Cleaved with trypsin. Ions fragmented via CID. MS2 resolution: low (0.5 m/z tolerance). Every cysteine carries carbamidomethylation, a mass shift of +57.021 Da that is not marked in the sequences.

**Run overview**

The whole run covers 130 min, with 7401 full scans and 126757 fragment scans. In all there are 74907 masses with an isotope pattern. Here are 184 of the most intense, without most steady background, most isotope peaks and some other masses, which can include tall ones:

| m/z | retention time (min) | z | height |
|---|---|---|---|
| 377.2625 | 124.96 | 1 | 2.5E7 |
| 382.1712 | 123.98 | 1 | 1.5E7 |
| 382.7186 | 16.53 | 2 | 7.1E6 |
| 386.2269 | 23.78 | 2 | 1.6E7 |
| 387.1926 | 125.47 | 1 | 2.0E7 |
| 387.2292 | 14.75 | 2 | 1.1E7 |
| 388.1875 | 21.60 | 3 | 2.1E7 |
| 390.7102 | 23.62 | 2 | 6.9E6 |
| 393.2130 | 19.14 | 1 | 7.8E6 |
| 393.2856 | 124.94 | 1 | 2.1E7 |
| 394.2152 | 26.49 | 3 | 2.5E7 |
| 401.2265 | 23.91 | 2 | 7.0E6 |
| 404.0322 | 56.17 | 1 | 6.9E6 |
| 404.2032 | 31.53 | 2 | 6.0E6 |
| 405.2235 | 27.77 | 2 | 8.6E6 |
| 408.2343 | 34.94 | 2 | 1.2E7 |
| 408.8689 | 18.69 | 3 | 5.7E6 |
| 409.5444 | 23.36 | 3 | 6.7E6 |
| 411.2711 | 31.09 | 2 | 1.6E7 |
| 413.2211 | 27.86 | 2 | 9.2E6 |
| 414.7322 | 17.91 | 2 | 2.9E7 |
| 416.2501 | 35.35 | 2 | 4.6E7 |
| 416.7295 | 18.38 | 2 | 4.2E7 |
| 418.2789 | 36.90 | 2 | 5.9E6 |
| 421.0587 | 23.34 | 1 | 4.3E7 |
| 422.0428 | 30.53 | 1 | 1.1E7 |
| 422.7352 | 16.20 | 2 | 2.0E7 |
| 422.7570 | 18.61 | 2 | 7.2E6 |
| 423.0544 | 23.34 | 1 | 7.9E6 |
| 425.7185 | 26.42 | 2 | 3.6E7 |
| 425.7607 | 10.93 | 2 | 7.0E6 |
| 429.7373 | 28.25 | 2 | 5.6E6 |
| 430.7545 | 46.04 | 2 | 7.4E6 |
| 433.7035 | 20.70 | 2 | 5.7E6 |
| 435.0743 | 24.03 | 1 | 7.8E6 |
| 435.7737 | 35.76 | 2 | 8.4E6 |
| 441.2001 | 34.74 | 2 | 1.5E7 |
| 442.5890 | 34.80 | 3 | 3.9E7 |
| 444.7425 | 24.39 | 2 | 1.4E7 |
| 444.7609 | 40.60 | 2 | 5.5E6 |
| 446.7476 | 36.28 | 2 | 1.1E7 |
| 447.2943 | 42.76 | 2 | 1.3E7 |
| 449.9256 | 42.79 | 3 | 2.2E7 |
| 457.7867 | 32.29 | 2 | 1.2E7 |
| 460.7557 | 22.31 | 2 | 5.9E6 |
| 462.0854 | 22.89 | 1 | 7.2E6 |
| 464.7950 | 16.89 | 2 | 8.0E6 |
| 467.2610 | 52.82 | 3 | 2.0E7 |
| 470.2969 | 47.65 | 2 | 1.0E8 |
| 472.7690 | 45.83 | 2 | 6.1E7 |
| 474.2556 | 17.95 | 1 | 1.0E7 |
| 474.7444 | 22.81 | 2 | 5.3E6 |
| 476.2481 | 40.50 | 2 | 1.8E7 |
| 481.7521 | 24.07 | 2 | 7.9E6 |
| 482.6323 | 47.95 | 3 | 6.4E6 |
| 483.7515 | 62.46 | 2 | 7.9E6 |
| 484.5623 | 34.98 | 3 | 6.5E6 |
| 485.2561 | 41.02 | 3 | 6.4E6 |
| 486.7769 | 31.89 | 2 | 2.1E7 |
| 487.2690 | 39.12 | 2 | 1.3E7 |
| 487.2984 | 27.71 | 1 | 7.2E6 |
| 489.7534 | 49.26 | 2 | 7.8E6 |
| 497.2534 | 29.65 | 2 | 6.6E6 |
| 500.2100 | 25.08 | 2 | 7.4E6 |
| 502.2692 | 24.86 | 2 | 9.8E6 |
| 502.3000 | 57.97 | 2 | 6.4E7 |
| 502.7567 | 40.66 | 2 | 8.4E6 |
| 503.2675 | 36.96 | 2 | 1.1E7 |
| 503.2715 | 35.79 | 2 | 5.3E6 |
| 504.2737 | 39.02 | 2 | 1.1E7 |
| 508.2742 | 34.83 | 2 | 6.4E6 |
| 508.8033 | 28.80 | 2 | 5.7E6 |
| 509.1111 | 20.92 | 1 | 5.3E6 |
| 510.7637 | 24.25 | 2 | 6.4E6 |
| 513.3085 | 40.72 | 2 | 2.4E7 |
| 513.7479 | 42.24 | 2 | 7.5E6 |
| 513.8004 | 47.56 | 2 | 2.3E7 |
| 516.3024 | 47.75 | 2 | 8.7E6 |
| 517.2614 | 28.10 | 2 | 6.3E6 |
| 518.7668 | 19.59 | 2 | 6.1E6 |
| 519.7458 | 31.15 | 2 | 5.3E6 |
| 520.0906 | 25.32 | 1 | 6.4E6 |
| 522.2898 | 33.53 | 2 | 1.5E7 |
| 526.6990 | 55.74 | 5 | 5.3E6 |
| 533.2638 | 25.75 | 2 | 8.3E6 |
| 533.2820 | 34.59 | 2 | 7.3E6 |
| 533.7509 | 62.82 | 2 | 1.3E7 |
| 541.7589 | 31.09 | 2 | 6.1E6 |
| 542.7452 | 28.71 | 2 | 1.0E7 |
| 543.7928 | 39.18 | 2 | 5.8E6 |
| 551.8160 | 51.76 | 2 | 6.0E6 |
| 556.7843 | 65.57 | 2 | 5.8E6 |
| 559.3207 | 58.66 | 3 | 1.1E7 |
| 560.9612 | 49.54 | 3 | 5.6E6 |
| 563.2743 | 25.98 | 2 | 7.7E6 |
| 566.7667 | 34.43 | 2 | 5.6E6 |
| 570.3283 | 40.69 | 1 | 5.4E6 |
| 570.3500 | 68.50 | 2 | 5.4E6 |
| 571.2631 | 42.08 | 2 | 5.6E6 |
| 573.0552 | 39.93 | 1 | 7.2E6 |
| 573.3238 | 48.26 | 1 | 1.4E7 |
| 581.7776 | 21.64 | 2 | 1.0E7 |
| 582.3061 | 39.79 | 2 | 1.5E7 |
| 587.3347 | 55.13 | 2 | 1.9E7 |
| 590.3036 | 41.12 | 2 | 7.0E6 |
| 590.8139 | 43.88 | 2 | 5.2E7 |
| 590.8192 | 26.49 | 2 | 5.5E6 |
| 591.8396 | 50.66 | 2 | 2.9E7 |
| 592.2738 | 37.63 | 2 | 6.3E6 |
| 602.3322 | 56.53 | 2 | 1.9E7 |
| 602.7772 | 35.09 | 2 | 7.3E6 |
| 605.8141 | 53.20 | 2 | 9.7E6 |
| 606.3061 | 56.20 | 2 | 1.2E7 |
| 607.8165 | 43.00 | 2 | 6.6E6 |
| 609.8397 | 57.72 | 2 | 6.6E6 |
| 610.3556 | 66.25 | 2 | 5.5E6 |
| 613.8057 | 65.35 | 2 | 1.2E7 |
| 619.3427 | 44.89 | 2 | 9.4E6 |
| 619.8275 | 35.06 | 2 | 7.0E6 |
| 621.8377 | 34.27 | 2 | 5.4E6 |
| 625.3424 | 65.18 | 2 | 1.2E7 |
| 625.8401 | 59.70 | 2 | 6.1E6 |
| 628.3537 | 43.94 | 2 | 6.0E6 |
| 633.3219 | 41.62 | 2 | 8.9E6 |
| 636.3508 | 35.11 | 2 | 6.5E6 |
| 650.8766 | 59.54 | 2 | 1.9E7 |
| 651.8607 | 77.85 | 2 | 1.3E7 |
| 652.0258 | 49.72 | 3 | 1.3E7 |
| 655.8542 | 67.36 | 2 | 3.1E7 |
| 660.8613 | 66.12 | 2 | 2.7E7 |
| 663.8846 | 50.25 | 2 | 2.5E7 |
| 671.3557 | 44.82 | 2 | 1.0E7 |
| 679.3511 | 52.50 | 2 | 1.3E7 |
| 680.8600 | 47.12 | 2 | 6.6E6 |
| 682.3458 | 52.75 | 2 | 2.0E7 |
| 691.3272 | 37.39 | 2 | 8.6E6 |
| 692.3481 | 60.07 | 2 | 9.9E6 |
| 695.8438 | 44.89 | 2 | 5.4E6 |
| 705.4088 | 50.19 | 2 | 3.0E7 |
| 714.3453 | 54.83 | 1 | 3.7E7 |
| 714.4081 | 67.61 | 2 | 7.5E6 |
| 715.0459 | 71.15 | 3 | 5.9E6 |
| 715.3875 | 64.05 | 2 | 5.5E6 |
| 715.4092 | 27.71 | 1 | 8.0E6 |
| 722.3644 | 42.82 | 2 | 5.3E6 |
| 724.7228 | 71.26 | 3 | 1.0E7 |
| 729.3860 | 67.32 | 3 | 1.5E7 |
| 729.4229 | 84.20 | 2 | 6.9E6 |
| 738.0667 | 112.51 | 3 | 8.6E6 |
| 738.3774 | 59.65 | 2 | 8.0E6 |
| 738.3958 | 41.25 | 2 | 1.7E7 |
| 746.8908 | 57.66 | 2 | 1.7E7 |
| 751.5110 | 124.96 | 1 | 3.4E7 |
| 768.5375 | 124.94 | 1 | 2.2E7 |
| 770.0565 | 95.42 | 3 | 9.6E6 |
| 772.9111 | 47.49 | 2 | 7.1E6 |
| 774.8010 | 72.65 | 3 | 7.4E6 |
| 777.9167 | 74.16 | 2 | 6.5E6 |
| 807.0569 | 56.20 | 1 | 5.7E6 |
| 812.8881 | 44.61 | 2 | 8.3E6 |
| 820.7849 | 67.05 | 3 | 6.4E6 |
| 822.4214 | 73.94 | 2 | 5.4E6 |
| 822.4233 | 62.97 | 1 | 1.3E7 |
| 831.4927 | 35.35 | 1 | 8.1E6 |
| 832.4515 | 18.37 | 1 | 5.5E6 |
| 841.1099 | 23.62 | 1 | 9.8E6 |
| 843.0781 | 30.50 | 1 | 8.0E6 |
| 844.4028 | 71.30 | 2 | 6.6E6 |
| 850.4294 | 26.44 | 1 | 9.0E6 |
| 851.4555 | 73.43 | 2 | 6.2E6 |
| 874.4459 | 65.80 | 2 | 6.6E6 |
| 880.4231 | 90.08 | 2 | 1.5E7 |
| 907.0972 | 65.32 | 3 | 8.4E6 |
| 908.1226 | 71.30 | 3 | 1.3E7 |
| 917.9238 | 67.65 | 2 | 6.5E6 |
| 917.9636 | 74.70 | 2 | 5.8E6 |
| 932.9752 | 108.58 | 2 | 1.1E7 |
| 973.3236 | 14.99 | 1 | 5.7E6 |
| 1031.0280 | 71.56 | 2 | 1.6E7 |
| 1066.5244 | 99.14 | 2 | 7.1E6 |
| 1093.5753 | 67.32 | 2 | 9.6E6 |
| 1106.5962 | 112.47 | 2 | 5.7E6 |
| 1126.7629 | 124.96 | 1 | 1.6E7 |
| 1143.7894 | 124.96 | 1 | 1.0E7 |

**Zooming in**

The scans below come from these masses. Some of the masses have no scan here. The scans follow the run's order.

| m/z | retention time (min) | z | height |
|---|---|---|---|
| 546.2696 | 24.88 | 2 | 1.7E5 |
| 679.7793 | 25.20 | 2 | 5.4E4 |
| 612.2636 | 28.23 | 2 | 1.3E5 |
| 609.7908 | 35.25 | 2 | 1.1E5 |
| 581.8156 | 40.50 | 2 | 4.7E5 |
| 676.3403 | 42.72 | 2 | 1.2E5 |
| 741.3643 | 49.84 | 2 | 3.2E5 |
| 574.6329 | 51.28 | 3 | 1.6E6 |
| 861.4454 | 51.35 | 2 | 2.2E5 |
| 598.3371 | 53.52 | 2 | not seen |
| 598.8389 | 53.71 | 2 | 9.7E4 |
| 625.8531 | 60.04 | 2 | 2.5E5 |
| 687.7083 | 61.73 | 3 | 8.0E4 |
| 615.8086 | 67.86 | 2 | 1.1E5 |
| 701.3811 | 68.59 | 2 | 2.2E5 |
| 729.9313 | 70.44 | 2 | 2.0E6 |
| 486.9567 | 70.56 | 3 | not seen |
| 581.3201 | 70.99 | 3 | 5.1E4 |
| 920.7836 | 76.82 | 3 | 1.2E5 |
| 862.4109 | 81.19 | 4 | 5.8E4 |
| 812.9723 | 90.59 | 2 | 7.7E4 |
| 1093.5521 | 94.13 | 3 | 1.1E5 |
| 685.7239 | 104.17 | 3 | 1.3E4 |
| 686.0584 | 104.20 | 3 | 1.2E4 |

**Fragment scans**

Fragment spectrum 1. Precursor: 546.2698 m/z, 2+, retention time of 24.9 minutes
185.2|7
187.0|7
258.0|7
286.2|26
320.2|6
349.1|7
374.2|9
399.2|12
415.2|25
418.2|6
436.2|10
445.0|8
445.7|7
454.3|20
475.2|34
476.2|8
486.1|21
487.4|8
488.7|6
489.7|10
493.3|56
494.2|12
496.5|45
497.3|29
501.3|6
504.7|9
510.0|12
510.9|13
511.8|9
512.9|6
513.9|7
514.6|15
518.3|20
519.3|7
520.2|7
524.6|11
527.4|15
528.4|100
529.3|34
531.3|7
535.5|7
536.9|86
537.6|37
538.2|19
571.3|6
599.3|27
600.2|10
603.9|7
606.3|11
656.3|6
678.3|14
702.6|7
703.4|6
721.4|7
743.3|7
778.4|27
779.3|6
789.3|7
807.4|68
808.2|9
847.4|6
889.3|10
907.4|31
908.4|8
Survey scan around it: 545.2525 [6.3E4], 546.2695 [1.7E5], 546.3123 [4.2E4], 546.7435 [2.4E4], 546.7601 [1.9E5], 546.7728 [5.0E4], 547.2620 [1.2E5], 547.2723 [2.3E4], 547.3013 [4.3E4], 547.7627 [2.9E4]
Peak identities:
- b2, 185.2
- a3, 286.2
- y3, 349.1
- y4-H2O, 418.2
- y4, 436.2
- y9^2, 454.3
- b5, 486.1
- y10^2, 489.7
- y5, 493.3
- y5 isotope, 494.2
- parent-H2O^2, 536.9
- a6, 571.3
- b6, 599.3
- b6 isotope, 600.2
- y6, 606.3
- b7, 656.3
- y7, 721.4
- b8, 743.3
- y8, 778.4
- y8 isotope, 779.3
- y9, 907.4
- y9 isotope, 908.4
Leading candidate: LAEGDIGSSSR (99%)

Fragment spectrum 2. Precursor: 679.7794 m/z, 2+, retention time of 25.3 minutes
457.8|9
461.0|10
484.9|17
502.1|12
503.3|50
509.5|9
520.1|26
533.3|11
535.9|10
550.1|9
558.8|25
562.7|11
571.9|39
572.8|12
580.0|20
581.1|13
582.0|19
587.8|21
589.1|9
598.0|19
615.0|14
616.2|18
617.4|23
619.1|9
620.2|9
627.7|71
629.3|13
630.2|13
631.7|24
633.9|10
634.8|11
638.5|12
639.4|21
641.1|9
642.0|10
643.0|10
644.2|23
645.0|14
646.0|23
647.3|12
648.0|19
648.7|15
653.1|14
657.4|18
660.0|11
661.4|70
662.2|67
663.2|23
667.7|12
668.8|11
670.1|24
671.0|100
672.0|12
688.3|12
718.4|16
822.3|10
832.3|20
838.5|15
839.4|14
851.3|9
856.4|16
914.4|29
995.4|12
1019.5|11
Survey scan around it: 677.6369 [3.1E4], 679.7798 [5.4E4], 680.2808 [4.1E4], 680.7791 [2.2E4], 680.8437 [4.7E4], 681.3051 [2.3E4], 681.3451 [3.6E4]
Peak identities:
- y5, 503.3
- y10^2, 571.9
- y6, 617.4
- b5, 641.1
- parent-H2O^2, 671.0
- y7, 718.4
- y8, 832.3
- b7, 856.4
- y9, 995.4
Leading candidate: TDM(ox)YNTNPDGSK (99%)

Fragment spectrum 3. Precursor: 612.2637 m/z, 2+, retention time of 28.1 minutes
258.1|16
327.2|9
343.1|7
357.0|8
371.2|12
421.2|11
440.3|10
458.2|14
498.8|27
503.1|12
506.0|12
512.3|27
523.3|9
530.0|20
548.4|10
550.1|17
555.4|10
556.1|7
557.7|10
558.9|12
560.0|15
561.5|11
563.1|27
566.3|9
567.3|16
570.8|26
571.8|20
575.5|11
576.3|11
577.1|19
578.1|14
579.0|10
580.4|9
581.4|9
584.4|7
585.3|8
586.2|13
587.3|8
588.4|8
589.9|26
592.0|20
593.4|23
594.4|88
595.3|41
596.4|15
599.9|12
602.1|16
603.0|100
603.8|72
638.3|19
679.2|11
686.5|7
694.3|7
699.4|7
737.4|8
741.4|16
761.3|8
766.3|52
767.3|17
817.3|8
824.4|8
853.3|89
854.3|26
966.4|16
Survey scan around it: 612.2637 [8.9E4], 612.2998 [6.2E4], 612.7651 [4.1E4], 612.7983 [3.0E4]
Peak identities:
- b3, 258.1
- a4, 343.1
- b4, 371.2
- y3, 421.2
- b5-H2O, 440.3
- b5, 458.2
- y9^2, 548.4
- y4, 550.1
- parent-H2O^2, 603.0
- y5, 679.2
- y6, 766.3
- y6 isotope, 767.3
- y7, 853.3
- y7 isotope, 854.3
- y8, 966.4
Leading candidate: AGELSSEEMDR (99%)

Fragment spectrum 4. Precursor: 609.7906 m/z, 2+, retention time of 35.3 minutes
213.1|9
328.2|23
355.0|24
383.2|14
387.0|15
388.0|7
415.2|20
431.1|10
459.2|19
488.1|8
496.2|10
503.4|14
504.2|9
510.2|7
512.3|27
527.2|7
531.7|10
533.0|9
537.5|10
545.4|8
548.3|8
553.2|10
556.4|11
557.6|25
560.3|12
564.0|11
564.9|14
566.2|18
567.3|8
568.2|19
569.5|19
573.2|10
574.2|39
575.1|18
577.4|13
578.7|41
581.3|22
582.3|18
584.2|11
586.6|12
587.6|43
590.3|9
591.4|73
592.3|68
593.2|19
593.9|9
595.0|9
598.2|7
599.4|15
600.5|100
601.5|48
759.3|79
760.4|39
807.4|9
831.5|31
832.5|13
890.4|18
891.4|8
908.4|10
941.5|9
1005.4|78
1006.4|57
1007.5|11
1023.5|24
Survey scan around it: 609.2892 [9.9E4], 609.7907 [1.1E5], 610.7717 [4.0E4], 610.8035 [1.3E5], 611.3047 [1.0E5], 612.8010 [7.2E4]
Peak identities:
- b2, 213.1
- b3, 328.2
- a4, 431.1
- b4, 459.2
- y9^2, 503.4
- b5, 556.4
- parent-H2O^2, 600.5
- y7, 759.3
- y7 isotope, 760.4
- y8, 890.4
- y8 isotope, 891.4
- y9, 1005.4
- y9 isotope, 1006.4
Leading candidate: LVDMPEDEAAK picked at isotope +1 (99%)

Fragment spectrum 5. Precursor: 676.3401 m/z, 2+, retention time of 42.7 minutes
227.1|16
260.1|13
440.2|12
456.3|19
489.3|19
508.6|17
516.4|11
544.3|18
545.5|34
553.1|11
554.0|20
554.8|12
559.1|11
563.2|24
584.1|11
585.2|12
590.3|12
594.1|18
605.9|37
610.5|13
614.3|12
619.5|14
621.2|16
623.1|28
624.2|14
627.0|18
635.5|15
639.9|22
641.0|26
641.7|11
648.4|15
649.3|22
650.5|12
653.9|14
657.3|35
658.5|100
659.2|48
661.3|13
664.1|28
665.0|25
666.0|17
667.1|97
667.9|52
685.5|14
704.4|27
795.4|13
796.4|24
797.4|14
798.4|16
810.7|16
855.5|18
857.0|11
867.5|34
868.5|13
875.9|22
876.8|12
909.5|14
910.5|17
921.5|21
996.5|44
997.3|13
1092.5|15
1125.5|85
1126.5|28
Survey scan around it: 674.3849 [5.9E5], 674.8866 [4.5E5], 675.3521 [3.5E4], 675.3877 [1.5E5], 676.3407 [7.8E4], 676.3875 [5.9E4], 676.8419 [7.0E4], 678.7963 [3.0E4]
Peak identities:
- b2, 227.1
- y2, 260.1
- y5, 489.3
- y6, 590.3
- b5, 648.4
- parent-H2O^2, 667.1
- y7, 704.4
- y8, 867.5
- y8 isotope, 868.5
- y9, 996.5
- y9 isotope, 997.3
- b10, 1092.5
- y10, 1125.5
- y10 isotope, 1126.5
Leading candidate: LLEEYNTGGDLK (99%)

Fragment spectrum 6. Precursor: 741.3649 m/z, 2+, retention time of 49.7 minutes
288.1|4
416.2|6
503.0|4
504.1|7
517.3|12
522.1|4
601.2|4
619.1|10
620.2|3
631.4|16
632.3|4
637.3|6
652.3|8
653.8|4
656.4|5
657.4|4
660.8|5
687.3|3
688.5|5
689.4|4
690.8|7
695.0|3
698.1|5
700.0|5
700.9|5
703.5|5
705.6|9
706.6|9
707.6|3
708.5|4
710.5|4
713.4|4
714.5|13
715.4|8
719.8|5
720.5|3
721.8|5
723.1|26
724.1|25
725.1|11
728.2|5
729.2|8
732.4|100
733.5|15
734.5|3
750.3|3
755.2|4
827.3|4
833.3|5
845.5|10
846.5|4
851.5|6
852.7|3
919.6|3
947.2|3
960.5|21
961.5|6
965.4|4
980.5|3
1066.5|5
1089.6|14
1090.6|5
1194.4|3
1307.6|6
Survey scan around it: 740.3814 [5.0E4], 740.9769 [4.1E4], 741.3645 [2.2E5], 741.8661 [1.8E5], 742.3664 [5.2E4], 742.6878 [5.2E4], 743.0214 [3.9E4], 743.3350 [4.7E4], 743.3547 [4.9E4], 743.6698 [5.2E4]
Peak identities:
- y2, 288.1
- y3, 416.2
- b5-H2O, 504.1
- y4, 517.3
- y10^2 or b6-H2O, 619.1
- y5, 631.4
- y5 isotope, 632.3
- b6, 637.3
- y6-H2O, 714.5
- b7, 750.3
- b8-H2O, 833.3
- y7, 845.5
- y7 isotope, 846.5
- b8, 851.5
- y8, 960.5
- y8 isotope, 961.5
- b9, 965.4
- b10, 1066.5
- y9, 1089.6
- y9 isotope, 1090.6
- b11, 1194.4
- b12, 1307.6
Leading candidate: SGTFEDITNTQIR (99%)

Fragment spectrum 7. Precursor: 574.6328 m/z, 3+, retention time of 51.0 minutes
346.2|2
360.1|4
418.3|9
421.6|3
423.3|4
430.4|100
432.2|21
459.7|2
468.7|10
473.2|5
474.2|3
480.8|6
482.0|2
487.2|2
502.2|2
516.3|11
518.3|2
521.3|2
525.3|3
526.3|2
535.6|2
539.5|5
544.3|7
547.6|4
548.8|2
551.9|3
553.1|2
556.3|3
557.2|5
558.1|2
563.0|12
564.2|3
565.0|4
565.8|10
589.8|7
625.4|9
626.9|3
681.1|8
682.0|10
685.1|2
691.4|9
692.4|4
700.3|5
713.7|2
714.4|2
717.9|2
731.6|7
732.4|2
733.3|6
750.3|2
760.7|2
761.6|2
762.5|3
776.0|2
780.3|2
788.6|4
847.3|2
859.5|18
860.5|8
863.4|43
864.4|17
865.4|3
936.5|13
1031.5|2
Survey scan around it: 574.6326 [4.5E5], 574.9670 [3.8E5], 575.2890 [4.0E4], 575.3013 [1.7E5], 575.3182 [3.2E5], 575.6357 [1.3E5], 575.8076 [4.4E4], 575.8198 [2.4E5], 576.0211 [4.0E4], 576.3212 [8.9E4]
Peak identities:
- y6^2, 346.2
- y8^2, 430.4
- b7^2, 432.2
- b8^2, 480.8
- b9^2, 516.3
- y5, 544.3
- b10^2, 589.8
- b11^2, 625.4
- b12^2, 682.0
- y6, 691.4
- y6 isotope, 692.4
- b6, 700.3
- y7, 762.5
- y8, 859.5
- y8 isotope, 860.5
- b7, 863.4
- b7 isotope, 864.4
- b9, 1031.5
Leading candidate: IRDEEGYPAFAIVNK (50%); or IRDEEGYPAFALVNK (50%)
I/L variants: identical fragment masses.

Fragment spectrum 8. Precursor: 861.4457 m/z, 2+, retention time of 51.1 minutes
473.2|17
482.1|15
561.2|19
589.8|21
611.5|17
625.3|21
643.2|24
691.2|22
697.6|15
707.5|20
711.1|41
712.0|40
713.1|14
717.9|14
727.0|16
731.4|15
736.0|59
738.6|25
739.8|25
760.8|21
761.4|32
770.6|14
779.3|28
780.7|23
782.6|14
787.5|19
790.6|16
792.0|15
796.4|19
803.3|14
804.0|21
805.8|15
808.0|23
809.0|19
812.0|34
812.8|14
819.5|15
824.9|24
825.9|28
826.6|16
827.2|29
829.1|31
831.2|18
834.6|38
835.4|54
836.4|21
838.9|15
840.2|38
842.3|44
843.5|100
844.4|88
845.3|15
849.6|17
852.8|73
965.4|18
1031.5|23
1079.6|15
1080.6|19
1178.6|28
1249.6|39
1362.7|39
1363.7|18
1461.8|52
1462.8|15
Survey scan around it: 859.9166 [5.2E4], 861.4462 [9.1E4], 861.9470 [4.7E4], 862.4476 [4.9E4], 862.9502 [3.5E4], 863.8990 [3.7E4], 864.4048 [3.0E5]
Peak identities:
- y4, 473.2
- b5-H2O, 625.3
- b5, 643.2
- y13^2, 727.0
- parent-H2O^2, 852.8
- b9, 1031.5
- y10, 1079.6
- b10, 1178.6
- b11, 1249.6
- b12, 1362.7
- b12 isotope, 1363.7
- b13, 1461.8
- b13 isotope, 1462.8
Leading candidate: IRDEEGYPAFAIVNK (50%); or IRDEEGYPAFALVNK (50%)
I/L variants: identical fragment masses.

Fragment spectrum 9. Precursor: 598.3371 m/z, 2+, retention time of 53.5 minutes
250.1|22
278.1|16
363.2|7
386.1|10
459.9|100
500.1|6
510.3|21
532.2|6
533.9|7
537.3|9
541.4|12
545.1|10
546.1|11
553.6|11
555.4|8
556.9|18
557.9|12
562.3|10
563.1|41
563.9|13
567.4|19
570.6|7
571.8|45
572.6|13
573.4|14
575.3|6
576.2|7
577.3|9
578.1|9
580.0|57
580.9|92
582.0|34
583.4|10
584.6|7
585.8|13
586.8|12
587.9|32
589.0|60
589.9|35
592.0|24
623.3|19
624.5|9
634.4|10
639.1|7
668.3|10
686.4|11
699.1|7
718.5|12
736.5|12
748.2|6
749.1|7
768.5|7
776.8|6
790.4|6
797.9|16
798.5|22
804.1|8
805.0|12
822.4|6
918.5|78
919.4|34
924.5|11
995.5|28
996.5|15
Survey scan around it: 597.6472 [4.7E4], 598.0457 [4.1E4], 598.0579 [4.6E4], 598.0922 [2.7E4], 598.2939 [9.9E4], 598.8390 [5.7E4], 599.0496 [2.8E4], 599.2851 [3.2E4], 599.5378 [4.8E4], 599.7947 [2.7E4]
Peak identities:
- y3, 363.2
- y4, 510.3
- b6-H2O, 555.4
- b6, 573.4
- parent-H2O^2, 589.0
- y5, 623.3
- y5 isotope, 624.5
- b7-H2O, 668.3
- b7, 686.4
- y6, 736.5
- y8, 924.5
- y9, 995.5
- y9 isotope, 996.5
Leading candidate: TVASTLLFTSR (99%)

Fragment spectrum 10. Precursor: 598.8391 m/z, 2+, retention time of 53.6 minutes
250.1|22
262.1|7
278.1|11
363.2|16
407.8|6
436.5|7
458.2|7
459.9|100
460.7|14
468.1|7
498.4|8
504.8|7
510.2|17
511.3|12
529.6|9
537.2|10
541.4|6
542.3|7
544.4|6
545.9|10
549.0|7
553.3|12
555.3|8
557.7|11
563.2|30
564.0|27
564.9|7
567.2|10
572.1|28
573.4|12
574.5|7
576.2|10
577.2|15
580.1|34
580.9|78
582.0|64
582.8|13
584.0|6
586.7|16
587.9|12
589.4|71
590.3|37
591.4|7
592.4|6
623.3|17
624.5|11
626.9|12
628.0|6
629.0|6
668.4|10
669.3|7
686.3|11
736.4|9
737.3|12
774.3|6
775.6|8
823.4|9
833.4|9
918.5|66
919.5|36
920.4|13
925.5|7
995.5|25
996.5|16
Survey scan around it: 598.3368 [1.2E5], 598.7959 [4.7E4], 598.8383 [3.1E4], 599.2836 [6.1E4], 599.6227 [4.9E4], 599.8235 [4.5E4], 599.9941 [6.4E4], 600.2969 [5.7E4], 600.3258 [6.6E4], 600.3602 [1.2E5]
Peak identities:
- y2, 262.1
- y3, 363.2
- y9^2, 498.4
- y4, 510.2
- b6-H2O, 555.3
- b6, 573.4
- parent-H2O^2, 589.4
- y5, 623.3
- b7-H2O, 668.4
- b7, 686.3
- y6, 736.4
- b8, 833.4
- y9, 995.5
- y9 isotope, 996.5
Leading candidate: TVASTLLFTSR picked at isotope +1 (99%)

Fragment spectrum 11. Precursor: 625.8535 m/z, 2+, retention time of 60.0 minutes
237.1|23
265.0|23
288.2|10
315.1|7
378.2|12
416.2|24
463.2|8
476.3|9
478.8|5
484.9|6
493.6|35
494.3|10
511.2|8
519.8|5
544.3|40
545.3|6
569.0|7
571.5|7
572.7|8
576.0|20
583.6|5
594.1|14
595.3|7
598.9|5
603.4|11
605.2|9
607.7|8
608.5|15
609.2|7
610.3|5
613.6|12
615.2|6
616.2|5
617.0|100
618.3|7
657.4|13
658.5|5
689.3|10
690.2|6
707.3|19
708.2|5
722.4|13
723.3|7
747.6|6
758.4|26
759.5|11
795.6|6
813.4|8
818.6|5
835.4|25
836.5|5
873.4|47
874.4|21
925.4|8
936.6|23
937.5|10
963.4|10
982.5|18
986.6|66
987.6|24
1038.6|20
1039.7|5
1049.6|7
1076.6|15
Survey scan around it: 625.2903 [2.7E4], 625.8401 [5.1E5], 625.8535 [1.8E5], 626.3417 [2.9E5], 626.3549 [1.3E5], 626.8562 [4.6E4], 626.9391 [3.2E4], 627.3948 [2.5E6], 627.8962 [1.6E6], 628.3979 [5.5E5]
Peak identities:
- b3, 315.1
- b4, 416.2
- y4, 476.3
- b5-H2O, 511.2
- y10^2, 569.0
- parent-H2O^2, 617.0
- y6, 722.4
- y6 isotope, 723.3
- b7-NH3, 758.4
- b7-NH3 isotope, 759.5
- y7, 835.4
- y7 isotope, 836.5
- y8, 936.6
- y8 isotope, 937.5
- b9-NH3, 986.6
- b9-NH3 isotope, 987.6
- y9, 1049.6
- a10, 1076.6
Leading candidate: NSLTLVFVETK (99%)

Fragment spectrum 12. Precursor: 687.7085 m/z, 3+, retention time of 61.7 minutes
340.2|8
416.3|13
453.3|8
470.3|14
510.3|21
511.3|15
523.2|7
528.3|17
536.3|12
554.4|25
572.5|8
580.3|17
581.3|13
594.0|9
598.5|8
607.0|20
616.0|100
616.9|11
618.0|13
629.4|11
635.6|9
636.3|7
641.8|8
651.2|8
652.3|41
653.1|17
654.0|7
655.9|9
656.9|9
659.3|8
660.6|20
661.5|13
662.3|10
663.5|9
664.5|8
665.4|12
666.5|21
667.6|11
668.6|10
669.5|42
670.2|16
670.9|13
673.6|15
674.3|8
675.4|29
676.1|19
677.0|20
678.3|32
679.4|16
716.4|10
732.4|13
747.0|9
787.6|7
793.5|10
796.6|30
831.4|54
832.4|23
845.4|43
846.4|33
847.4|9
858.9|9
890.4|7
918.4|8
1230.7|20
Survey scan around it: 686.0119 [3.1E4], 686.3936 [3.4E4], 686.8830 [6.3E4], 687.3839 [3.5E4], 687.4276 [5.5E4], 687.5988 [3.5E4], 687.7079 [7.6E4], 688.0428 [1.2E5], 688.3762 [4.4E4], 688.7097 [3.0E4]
Peak identities:
- b8^2 or y7^2, 416.3
- y4-NH3, 453.3
- y4, 470.3
- b11^2, 572.5
- b12-H2O^2 or y11-H2O^2, 607.0
- y11^2 or b12^2, 616.0
- y12^2, 665.4
- b13^2, 673.6
- y6, 716.4
- b7, 732.4
- b14^2, 747.0
- b15-H2O^2, 787.6
- b15^2, 796.6
- y7 or b8, 831.4
- b16^2, 845.4
- y8, 918.4
- y11 or b12, 1230.7
Leading candidate: VHAPNVNVPQSSDFVPLLK (99%)

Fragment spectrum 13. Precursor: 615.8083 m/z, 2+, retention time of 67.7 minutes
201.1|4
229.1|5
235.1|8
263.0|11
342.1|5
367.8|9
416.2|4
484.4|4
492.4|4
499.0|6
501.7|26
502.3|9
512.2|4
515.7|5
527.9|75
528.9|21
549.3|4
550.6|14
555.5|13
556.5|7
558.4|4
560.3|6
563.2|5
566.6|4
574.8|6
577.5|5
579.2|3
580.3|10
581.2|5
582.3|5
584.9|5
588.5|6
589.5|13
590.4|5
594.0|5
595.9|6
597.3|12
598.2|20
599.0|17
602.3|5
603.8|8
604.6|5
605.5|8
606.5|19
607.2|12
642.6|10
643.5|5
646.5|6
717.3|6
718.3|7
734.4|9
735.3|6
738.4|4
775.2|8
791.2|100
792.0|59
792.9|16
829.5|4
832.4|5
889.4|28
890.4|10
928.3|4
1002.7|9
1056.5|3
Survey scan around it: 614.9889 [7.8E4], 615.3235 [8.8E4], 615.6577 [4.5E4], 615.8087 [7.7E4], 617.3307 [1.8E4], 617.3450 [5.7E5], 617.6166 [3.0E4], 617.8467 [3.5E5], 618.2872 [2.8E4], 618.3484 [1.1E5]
Peak identities:
- a2, 201.1
- b2, 229.1
- b3, 342.1
- y3, 416.2
- y8^2, 501.7
- y9^2, 558.4
- y4, 602.3
- y5, 717.3
- y6, 832.4
- y7, 889.4
- y7 isotope, 890.4
- b8, 928.3
- y8, 1002.7
- b9, 1056.5
Leading candidate: DLLGDDWIQR (85%); or DILGDDWIQR (15%)
I/L variants: identical fragment masses.

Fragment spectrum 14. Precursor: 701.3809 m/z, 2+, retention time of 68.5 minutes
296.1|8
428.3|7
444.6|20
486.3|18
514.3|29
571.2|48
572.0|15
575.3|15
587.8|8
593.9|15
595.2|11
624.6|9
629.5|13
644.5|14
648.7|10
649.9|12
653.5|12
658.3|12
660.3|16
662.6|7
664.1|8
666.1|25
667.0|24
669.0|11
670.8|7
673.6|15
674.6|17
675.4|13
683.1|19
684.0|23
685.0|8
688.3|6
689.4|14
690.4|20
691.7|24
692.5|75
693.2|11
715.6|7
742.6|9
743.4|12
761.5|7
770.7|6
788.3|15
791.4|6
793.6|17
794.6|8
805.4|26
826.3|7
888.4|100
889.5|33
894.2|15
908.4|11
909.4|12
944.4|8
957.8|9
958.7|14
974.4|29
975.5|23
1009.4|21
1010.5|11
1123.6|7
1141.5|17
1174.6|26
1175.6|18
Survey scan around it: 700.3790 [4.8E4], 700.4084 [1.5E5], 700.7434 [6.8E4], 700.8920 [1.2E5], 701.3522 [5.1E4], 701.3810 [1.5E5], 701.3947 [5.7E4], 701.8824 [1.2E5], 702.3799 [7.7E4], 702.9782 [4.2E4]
Peak identities:
- a5, 486.3
- b5, 514.3
- y11^2, 571.2
- y6, 660.3
- parent-H2O^2, 692.5
- y7, 791.4
- y8, 888.4
- y8 isotope, 889.5
- y11-H2O, 1123.6
- y11, 1141.5
Leading candidate: LFGPVPMTDIVGR (99%)

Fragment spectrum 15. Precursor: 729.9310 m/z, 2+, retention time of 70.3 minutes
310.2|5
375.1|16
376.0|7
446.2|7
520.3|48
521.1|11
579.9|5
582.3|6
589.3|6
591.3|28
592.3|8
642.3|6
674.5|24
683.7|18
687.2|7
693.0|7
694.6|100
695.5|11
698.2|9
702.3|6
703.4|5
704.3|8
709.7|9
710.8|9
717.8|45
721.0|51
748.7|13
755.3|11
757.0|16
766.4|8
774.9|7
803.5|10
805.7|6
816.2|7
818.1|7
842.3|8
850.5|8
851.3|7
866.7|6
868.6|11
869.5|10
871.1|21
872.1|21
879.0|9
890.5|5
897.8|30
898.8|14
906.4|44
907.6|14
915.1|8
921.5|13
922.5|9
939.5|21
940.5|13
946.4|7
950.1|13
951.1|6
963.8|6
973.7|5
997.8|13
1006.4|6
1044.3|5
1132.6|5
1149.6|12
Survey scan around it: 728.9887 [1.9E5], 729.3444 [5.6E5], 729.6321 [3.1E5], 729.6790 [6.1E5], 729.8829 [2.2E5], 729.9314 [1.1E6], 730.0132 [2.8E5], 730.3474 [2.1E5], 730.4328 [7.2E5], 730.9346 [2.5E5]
Peak identities:
- y2, 310.2
- y4, 520.3
- y4 isotope, 521.1
- y5, 591.3
- y5 isotope, 592.3
- b6, 642.3
- y6, 704.3
- parent-H2O^2, 721.0
- b7, 755.3
- b8-H2O, 850.5
- b8, 868.6
- b9-H2O, 921.5
- b9, 939.5
- b9 isotope, 940.5
- b11-NH3, 1132.6
- b11, 1149.6
Leading candidate: LGTQLEILAPIKY (99%)

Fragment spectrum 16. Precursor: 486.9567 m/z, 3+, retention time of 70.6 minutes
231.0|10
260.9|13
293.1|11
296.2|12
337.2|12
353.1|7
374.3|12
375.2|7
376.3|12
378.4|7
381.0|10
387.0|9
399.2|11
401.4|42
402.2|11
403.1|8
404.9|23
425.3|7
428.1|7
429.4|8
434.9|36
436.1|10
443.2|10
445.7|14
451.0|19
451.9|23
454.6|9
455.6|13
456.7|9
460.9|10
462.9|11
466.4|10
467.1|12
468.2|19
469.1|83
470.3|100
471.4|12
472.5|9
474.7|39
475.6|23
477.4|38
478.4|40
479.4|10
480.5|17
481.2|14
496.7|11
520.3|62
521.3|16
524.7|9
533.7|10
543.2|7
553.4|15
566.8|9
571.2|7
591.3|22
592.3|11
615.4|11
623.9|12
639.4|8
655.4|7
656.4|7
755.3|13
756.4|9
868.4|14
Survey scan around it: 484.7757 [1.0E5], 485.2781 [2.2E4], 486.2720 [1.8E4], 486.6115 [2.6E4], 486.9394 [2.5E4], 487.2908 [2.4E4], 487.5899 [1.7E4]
Same neutral mass as scan 15, at another charge and at about the same time. The peaks in common include scan 15's b7, b8, y4 and y5.
Peak identities:
- y5^2, 296.2
- y6^2, 353.1
- b7^2, 378.4
- b8^2, 434.9
- b9^2, 470.3
- parent-H2O^3, 481.2
- y4, 520.3
- y4 isotope, 521.3
- y5, 591.3
- y5 isotope, 592.3
- b12^2, 639.4
- b7, 755.3
- b8, 868.4
Leading candidate: LGTQLEILAPIKY (90%)

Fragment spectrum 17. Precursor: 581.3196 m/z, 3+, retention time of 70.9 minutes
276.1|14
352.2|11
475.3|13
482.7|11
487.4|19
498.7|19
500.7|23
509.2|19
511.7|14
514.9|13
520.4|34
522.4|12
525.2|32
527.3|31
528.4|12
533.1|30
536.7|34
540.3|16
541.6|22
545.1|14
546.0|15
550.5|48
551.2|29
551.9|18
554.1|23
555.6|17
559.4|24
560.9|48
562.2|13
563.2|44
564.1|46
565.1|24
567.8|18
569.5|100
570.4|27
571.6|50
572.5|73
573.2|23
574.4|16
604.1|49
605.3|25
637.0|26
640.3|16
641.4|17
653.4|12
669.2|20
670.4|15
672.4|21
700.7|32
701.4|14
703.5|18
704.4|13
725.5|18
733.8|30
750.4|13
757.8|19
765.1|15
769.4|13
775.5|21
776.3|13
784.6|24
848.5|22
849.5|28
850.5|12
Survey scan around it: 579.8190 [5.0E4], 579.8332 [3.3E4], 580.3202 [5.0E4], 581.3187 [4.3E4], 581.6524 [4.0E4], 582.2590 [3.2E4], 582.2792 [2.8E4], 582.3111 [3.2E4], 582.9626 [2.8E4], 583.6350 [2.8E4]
Peak identities:
- y2, 276.1
- y9^2, 487.4
- b10^2, 520.4
- y4, 533.1
- y10^2, 536.7
- b11-H2O^2, 560.9
- y5, 604.1
- y5 isotope, 605.3
- y12^2, 637.0
- y13^2, 700.7
- y6, 703.5
- y14^2, 750.4
- b7, 769.4
- b15^2, 784.6
Leading candidate: EIVQSIVAQAVAQETR (99%)

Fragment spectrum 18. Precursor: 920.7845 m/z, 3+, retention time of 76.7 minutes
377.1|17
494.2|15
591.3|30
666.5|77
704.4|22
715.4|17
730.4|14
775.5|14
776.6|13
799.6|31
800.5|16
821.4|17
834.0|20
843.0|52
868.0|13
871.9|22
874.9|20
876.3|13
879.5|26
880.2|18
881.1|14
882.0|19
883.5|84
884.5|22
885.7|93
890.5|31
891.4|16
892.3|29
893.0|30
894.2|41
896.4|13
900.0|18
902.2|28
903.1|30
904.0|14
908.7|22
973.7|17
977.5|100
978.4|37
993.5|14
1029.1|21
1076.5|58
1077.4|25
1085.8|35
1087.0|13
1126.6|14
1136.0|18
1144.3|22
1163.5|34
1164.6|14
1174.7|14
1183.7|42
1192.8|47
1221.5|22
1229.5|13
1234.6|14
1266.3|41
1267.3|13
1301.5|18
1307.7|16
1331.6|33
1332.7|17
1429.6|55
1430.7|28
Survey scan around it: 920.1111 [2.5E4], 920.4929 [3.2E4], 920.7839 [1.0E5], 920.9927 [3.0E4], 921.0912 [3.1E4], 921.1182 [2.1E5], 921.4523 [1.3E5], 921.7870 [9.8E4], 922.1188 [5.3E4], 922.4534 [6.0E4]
Peak identities:
- y3, 377.1
- y5, 591.3
- y13^2, 666.5
- y6, 704.4
- b13^2, 715.4
- y14^2, 730.4
- y7, 775.5
- b15^2, 799.6
- b16-H2O^2, 834.0
- b16^2, 843.0
- b17-H2O^2, 883.5
- y8, 890.5
- y8 isotope, 891.4
- b17^2, 892.3
- y18^2, 973.7
- y9, 977.5
- y9 isotope, 978.4
- b19^2, 993.5
- b20^2, 1029.1
- y10, 1076.5
- y10 isotope, 1077.4
- b21^2, 1085.8
- b22^2, 1136.0
- y21^2, 1144.3
- y11, 1163.5
- y11 isotope, 1164.6
- b23-H2O^2, 1183.7
- b23^2, 1192.8
- y23^2, 1229.5
- y12, 1234.6
- b12, 1301.5
- b25^2, 1307.7
- y13, 1331.6
- y13 isotope, 1332.7
- b13, 1429.6
- b13 isotope, 1430.7
Leading candidate: GMDGLEVIHSFDQPASVSDALTITEK (99%)

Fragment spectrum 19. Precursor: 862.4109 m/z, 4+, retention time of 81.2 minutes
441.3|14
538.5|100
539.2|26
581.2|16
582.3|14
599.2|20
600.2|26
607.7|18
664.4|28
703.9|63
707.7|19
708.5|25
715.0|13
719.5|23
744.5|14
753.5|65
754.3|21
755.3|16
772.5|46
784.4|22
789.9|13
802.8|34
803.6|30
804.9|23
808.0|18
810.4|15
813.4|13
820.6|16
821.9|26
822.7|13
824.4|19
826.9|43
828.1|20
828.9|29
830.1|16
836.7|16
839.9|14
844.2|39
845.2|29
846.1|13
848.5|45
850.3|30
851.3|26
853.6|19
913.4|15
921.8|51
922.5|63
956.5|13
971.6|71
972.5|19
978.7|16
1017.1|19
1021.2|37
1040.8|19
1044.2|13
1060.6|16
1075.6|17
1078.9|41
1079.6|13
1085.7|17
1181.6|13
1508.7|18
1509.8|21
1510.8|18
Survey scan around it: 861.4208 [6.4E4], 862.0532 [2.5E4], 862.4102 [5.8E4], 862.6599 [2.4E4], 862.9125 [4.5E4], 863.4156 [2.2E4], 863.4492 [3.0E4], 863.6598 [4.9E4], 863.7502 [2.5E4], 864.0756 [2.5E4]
Peak identities:
- y12^2, 664.4
- b11^2, 703.9
- b12^2, 753.5
- y7, 784.4
- b13^2, 802.8
- y15^2, 828.9
- y17^2, 921.8
- y9, 956.5
- y18^2, 971.6
- b17^2, 1017.1
- y19^2, 1021.2
- b18^2, 1060.6
- y28^3, 1078.9
- y20^2 or y10, 1085.7
- b20^2, 1181.6
Leading candidate: LVVWDKDEEYEVVEGLESLEEGDHGSQISR (90%)

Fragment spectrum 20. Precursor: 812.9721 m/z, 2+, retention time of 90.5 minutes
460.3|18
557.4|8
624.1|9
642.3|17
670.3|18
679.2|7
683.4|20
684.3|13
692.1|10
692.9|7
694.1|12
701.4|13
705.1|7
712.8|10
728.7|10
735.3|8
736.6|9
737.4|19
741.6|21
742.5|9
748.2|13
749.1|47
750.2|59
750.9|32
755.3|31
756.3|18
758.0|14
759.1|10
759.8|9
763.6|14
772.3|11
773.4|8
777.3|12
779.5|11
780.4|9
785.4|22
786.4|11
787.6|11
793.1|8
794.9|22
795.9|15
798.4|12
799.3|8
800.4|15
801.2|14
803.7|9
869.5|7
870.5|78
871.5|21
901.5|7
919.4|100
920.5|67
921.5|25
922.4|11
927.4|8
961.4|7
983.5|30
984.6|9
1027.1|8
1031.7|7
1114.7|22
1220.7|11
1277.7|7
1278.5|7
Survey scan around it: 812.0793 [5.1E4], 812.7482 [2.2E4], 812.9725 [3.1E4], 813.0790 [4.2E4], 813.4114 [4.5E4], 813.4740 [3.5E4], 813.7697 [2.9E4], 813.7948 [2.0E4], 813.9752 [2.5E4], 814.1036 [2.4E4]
Peak identities:
- b5, 642.3
- b6-H2O, 737.4
- b6, 755.3
- b6 isotope, 756.3
- y13^2, 763.6
- y8, 870.5
- y8 isotope, 871.5
- y9, 983.5
- y9 isotope, 984.6
- y10, 1114.7
- y11, 1277.7
- y11 isotope, 1278.5
Leading candidate: VTFYMIPTLLLVSK (99%)

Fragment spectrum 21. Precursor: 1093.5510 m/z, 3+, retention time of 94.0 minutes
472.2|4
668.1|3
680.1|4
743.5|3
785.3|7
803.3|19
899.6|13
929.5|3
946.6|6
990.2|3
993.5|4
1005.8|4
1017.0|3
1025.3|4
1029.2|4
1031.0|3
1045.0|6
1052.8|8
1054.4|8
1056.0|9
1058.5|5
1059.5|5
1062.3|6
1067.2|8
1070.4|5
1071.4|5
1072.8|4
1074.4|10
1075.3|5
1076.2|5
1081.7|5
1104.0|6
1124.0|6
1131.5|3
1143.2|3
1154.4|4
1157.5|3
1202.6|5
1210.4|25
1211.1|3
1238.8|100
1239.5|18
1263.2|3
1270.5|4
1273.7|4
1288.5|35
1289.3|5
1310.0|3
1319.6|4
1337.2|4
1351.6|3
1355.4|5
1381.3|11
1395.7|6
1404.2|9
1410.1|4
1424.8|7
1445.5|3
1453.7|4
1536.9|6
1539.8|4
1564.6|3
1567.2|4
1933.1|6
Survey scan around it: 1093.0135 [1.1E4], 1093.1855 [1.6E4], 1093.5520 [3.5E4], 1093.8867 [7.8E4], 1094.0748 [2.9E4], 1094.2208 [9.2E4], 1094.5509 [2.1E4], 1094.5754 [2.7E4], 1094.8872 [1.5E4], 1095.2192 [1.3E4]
Peak identities:
- y4, 472.2
- y7, 743.5
- b8-H2O, 785.3
- b8, 803.3
- y8, 929.5
- y19^2, 1056.0
- b11, 1070.4
- y11, 1202.6
- y22^2, 1210.4
- y23^2, 1238.8
- b13, 1270.5
- y24^2, 1288.5
- y26^2, 1381.3
- b27^2, 1404.2
- y27^2, 1424.8
- y29^2, 1539.8
Leading candidate: AETESGEVGPLVTEADIQHIVSSWTGIPVEK (99%)

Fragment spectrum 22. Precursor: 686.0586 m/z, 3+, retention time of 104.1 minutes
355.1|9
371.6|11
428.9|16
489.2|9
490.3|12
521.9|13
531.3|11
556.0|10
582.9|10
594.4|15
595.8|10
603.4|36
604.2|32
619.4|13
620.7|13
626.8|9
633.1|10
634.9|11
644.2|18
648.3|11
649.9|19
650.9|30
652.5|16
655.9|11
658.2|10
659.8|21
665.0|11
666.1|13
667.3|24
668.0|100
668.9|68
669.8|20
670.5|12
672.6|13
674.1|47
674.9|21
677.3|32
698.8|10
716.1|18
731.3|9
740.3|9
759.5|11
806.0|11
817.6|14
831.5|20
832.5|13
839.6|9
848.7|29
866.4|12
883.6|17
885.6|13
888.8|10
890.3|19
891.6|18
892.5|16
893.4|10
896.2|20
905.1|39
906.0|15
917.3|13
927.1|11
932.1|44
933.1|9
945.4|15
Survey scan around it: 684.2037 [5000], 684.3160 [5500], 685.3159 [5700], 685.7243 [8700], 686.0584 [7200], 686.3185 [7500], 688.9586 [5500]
Peak identities:
- y4, 489.2
- b10^2, 556.0
- y5, 603.4
- y11^2, 650.9
- b12^2, 670.5
- y7, 831.5
- y7 isotope, 832.5
- y15^2, 848.7
- b16^2, 891.6
- y16^2, 905.1
- b17-H2O^2, 932.1
- y8, 945.4
Leading candidate: VFLSPVLQLLNDLNQSVR picked at isotope +1 (90%)

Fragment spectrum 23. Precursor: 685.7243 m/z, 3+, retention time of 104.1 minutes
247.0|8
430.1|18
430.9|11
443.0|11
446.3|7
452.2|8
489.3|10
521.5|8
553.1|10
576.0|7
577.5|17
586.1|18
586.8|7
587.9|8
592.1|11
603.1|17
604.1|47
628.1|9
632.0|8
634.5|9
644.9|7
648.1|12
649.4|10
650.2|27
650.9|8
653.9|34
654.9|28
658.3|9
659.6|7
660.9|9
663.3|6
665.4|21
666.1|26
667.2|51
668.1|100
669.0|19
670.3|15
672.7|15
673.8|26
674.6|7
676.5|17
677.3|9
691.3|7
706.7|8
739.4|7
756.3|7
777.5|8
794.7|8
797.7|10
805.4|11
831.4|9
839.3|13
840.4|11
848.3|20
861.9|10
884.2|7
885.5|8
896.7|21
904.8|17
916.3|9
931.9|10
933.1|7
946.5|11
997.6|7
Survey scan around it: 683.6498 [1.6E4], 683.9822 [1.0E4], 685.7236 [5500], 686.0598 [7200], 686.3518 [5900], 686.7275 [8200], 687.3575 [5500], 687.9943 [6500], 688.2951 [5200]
Peak identities:
- b2, 247.0
- y4, 489.3
- b11-H2O^2, 604.1
- b12^2, 670.3
- y14^2, 805.4
- y7, 831.4
- y15^2 or b15^2, 848.3
- b9, 997.6
Leading candidate: VFLSPVLQLLNDLNQSVR (99%)

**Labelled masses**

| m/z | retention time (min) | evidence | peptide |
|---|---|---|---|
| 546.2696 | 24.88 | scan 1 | LAEGDIGSSSR |
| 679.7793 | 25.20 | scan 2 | TDM(ox)YNTNPDGSK |
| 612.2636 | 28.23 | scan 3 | AGELSSEEMDR |
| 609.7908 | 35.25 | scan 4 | LVDMPEDEAAK picked at isotope +1 |
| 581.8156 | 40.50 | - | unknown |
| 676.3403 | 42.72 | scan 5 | LLEEYNTGGDLK |
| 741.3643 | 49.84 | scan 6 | SGTFEDITNTQIR |
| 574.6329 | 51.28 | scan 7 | IRDEEGYPAFAIVNK (I or L uncertain) |
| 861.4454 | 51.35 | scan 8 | IRDEEGYPAFAIVNK (I or L uncertain) |
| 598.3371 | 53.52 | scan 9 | TVASTLLFTSR |
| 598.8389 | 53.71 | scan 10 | TVASTLLFTSR picked at isotope +1 |
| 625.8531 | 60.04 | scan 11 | NSLTLVFVETK |
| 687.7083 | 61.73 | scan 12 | VHAPNVNVPQSSDFVPLLK |
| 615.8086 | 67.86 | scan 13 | DLLGDDWIQR |
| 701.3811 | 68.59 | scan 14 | LFGPVPMTDIVGR |
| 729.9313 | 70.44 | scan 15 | LGTQLEILAPIKY |
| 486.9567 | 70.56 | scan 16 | LGTQLEILAPIKY |
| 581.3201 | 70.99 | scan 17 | EIVQSIVAQAVAQETR |
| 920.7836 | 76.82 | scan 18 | GMDGLEVIHSFDQPASVSDALTITEK |
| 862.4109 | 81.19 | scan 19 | LVVWDKDEEYEVVEGLESLEEGDHGSQISR |
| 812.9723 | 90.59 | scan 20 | VTFYMIPTLLLVSK |
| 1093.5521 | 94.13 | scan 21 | AETESGEVGPLVTEADIQHIVSSWTGIPVEK |
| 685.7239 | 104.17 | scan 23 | VFLSPVLQLLNDLNQSVR |
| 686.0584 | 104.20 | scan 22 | VFLSPVLQLLNDLNQSVR picked at isotope +1 |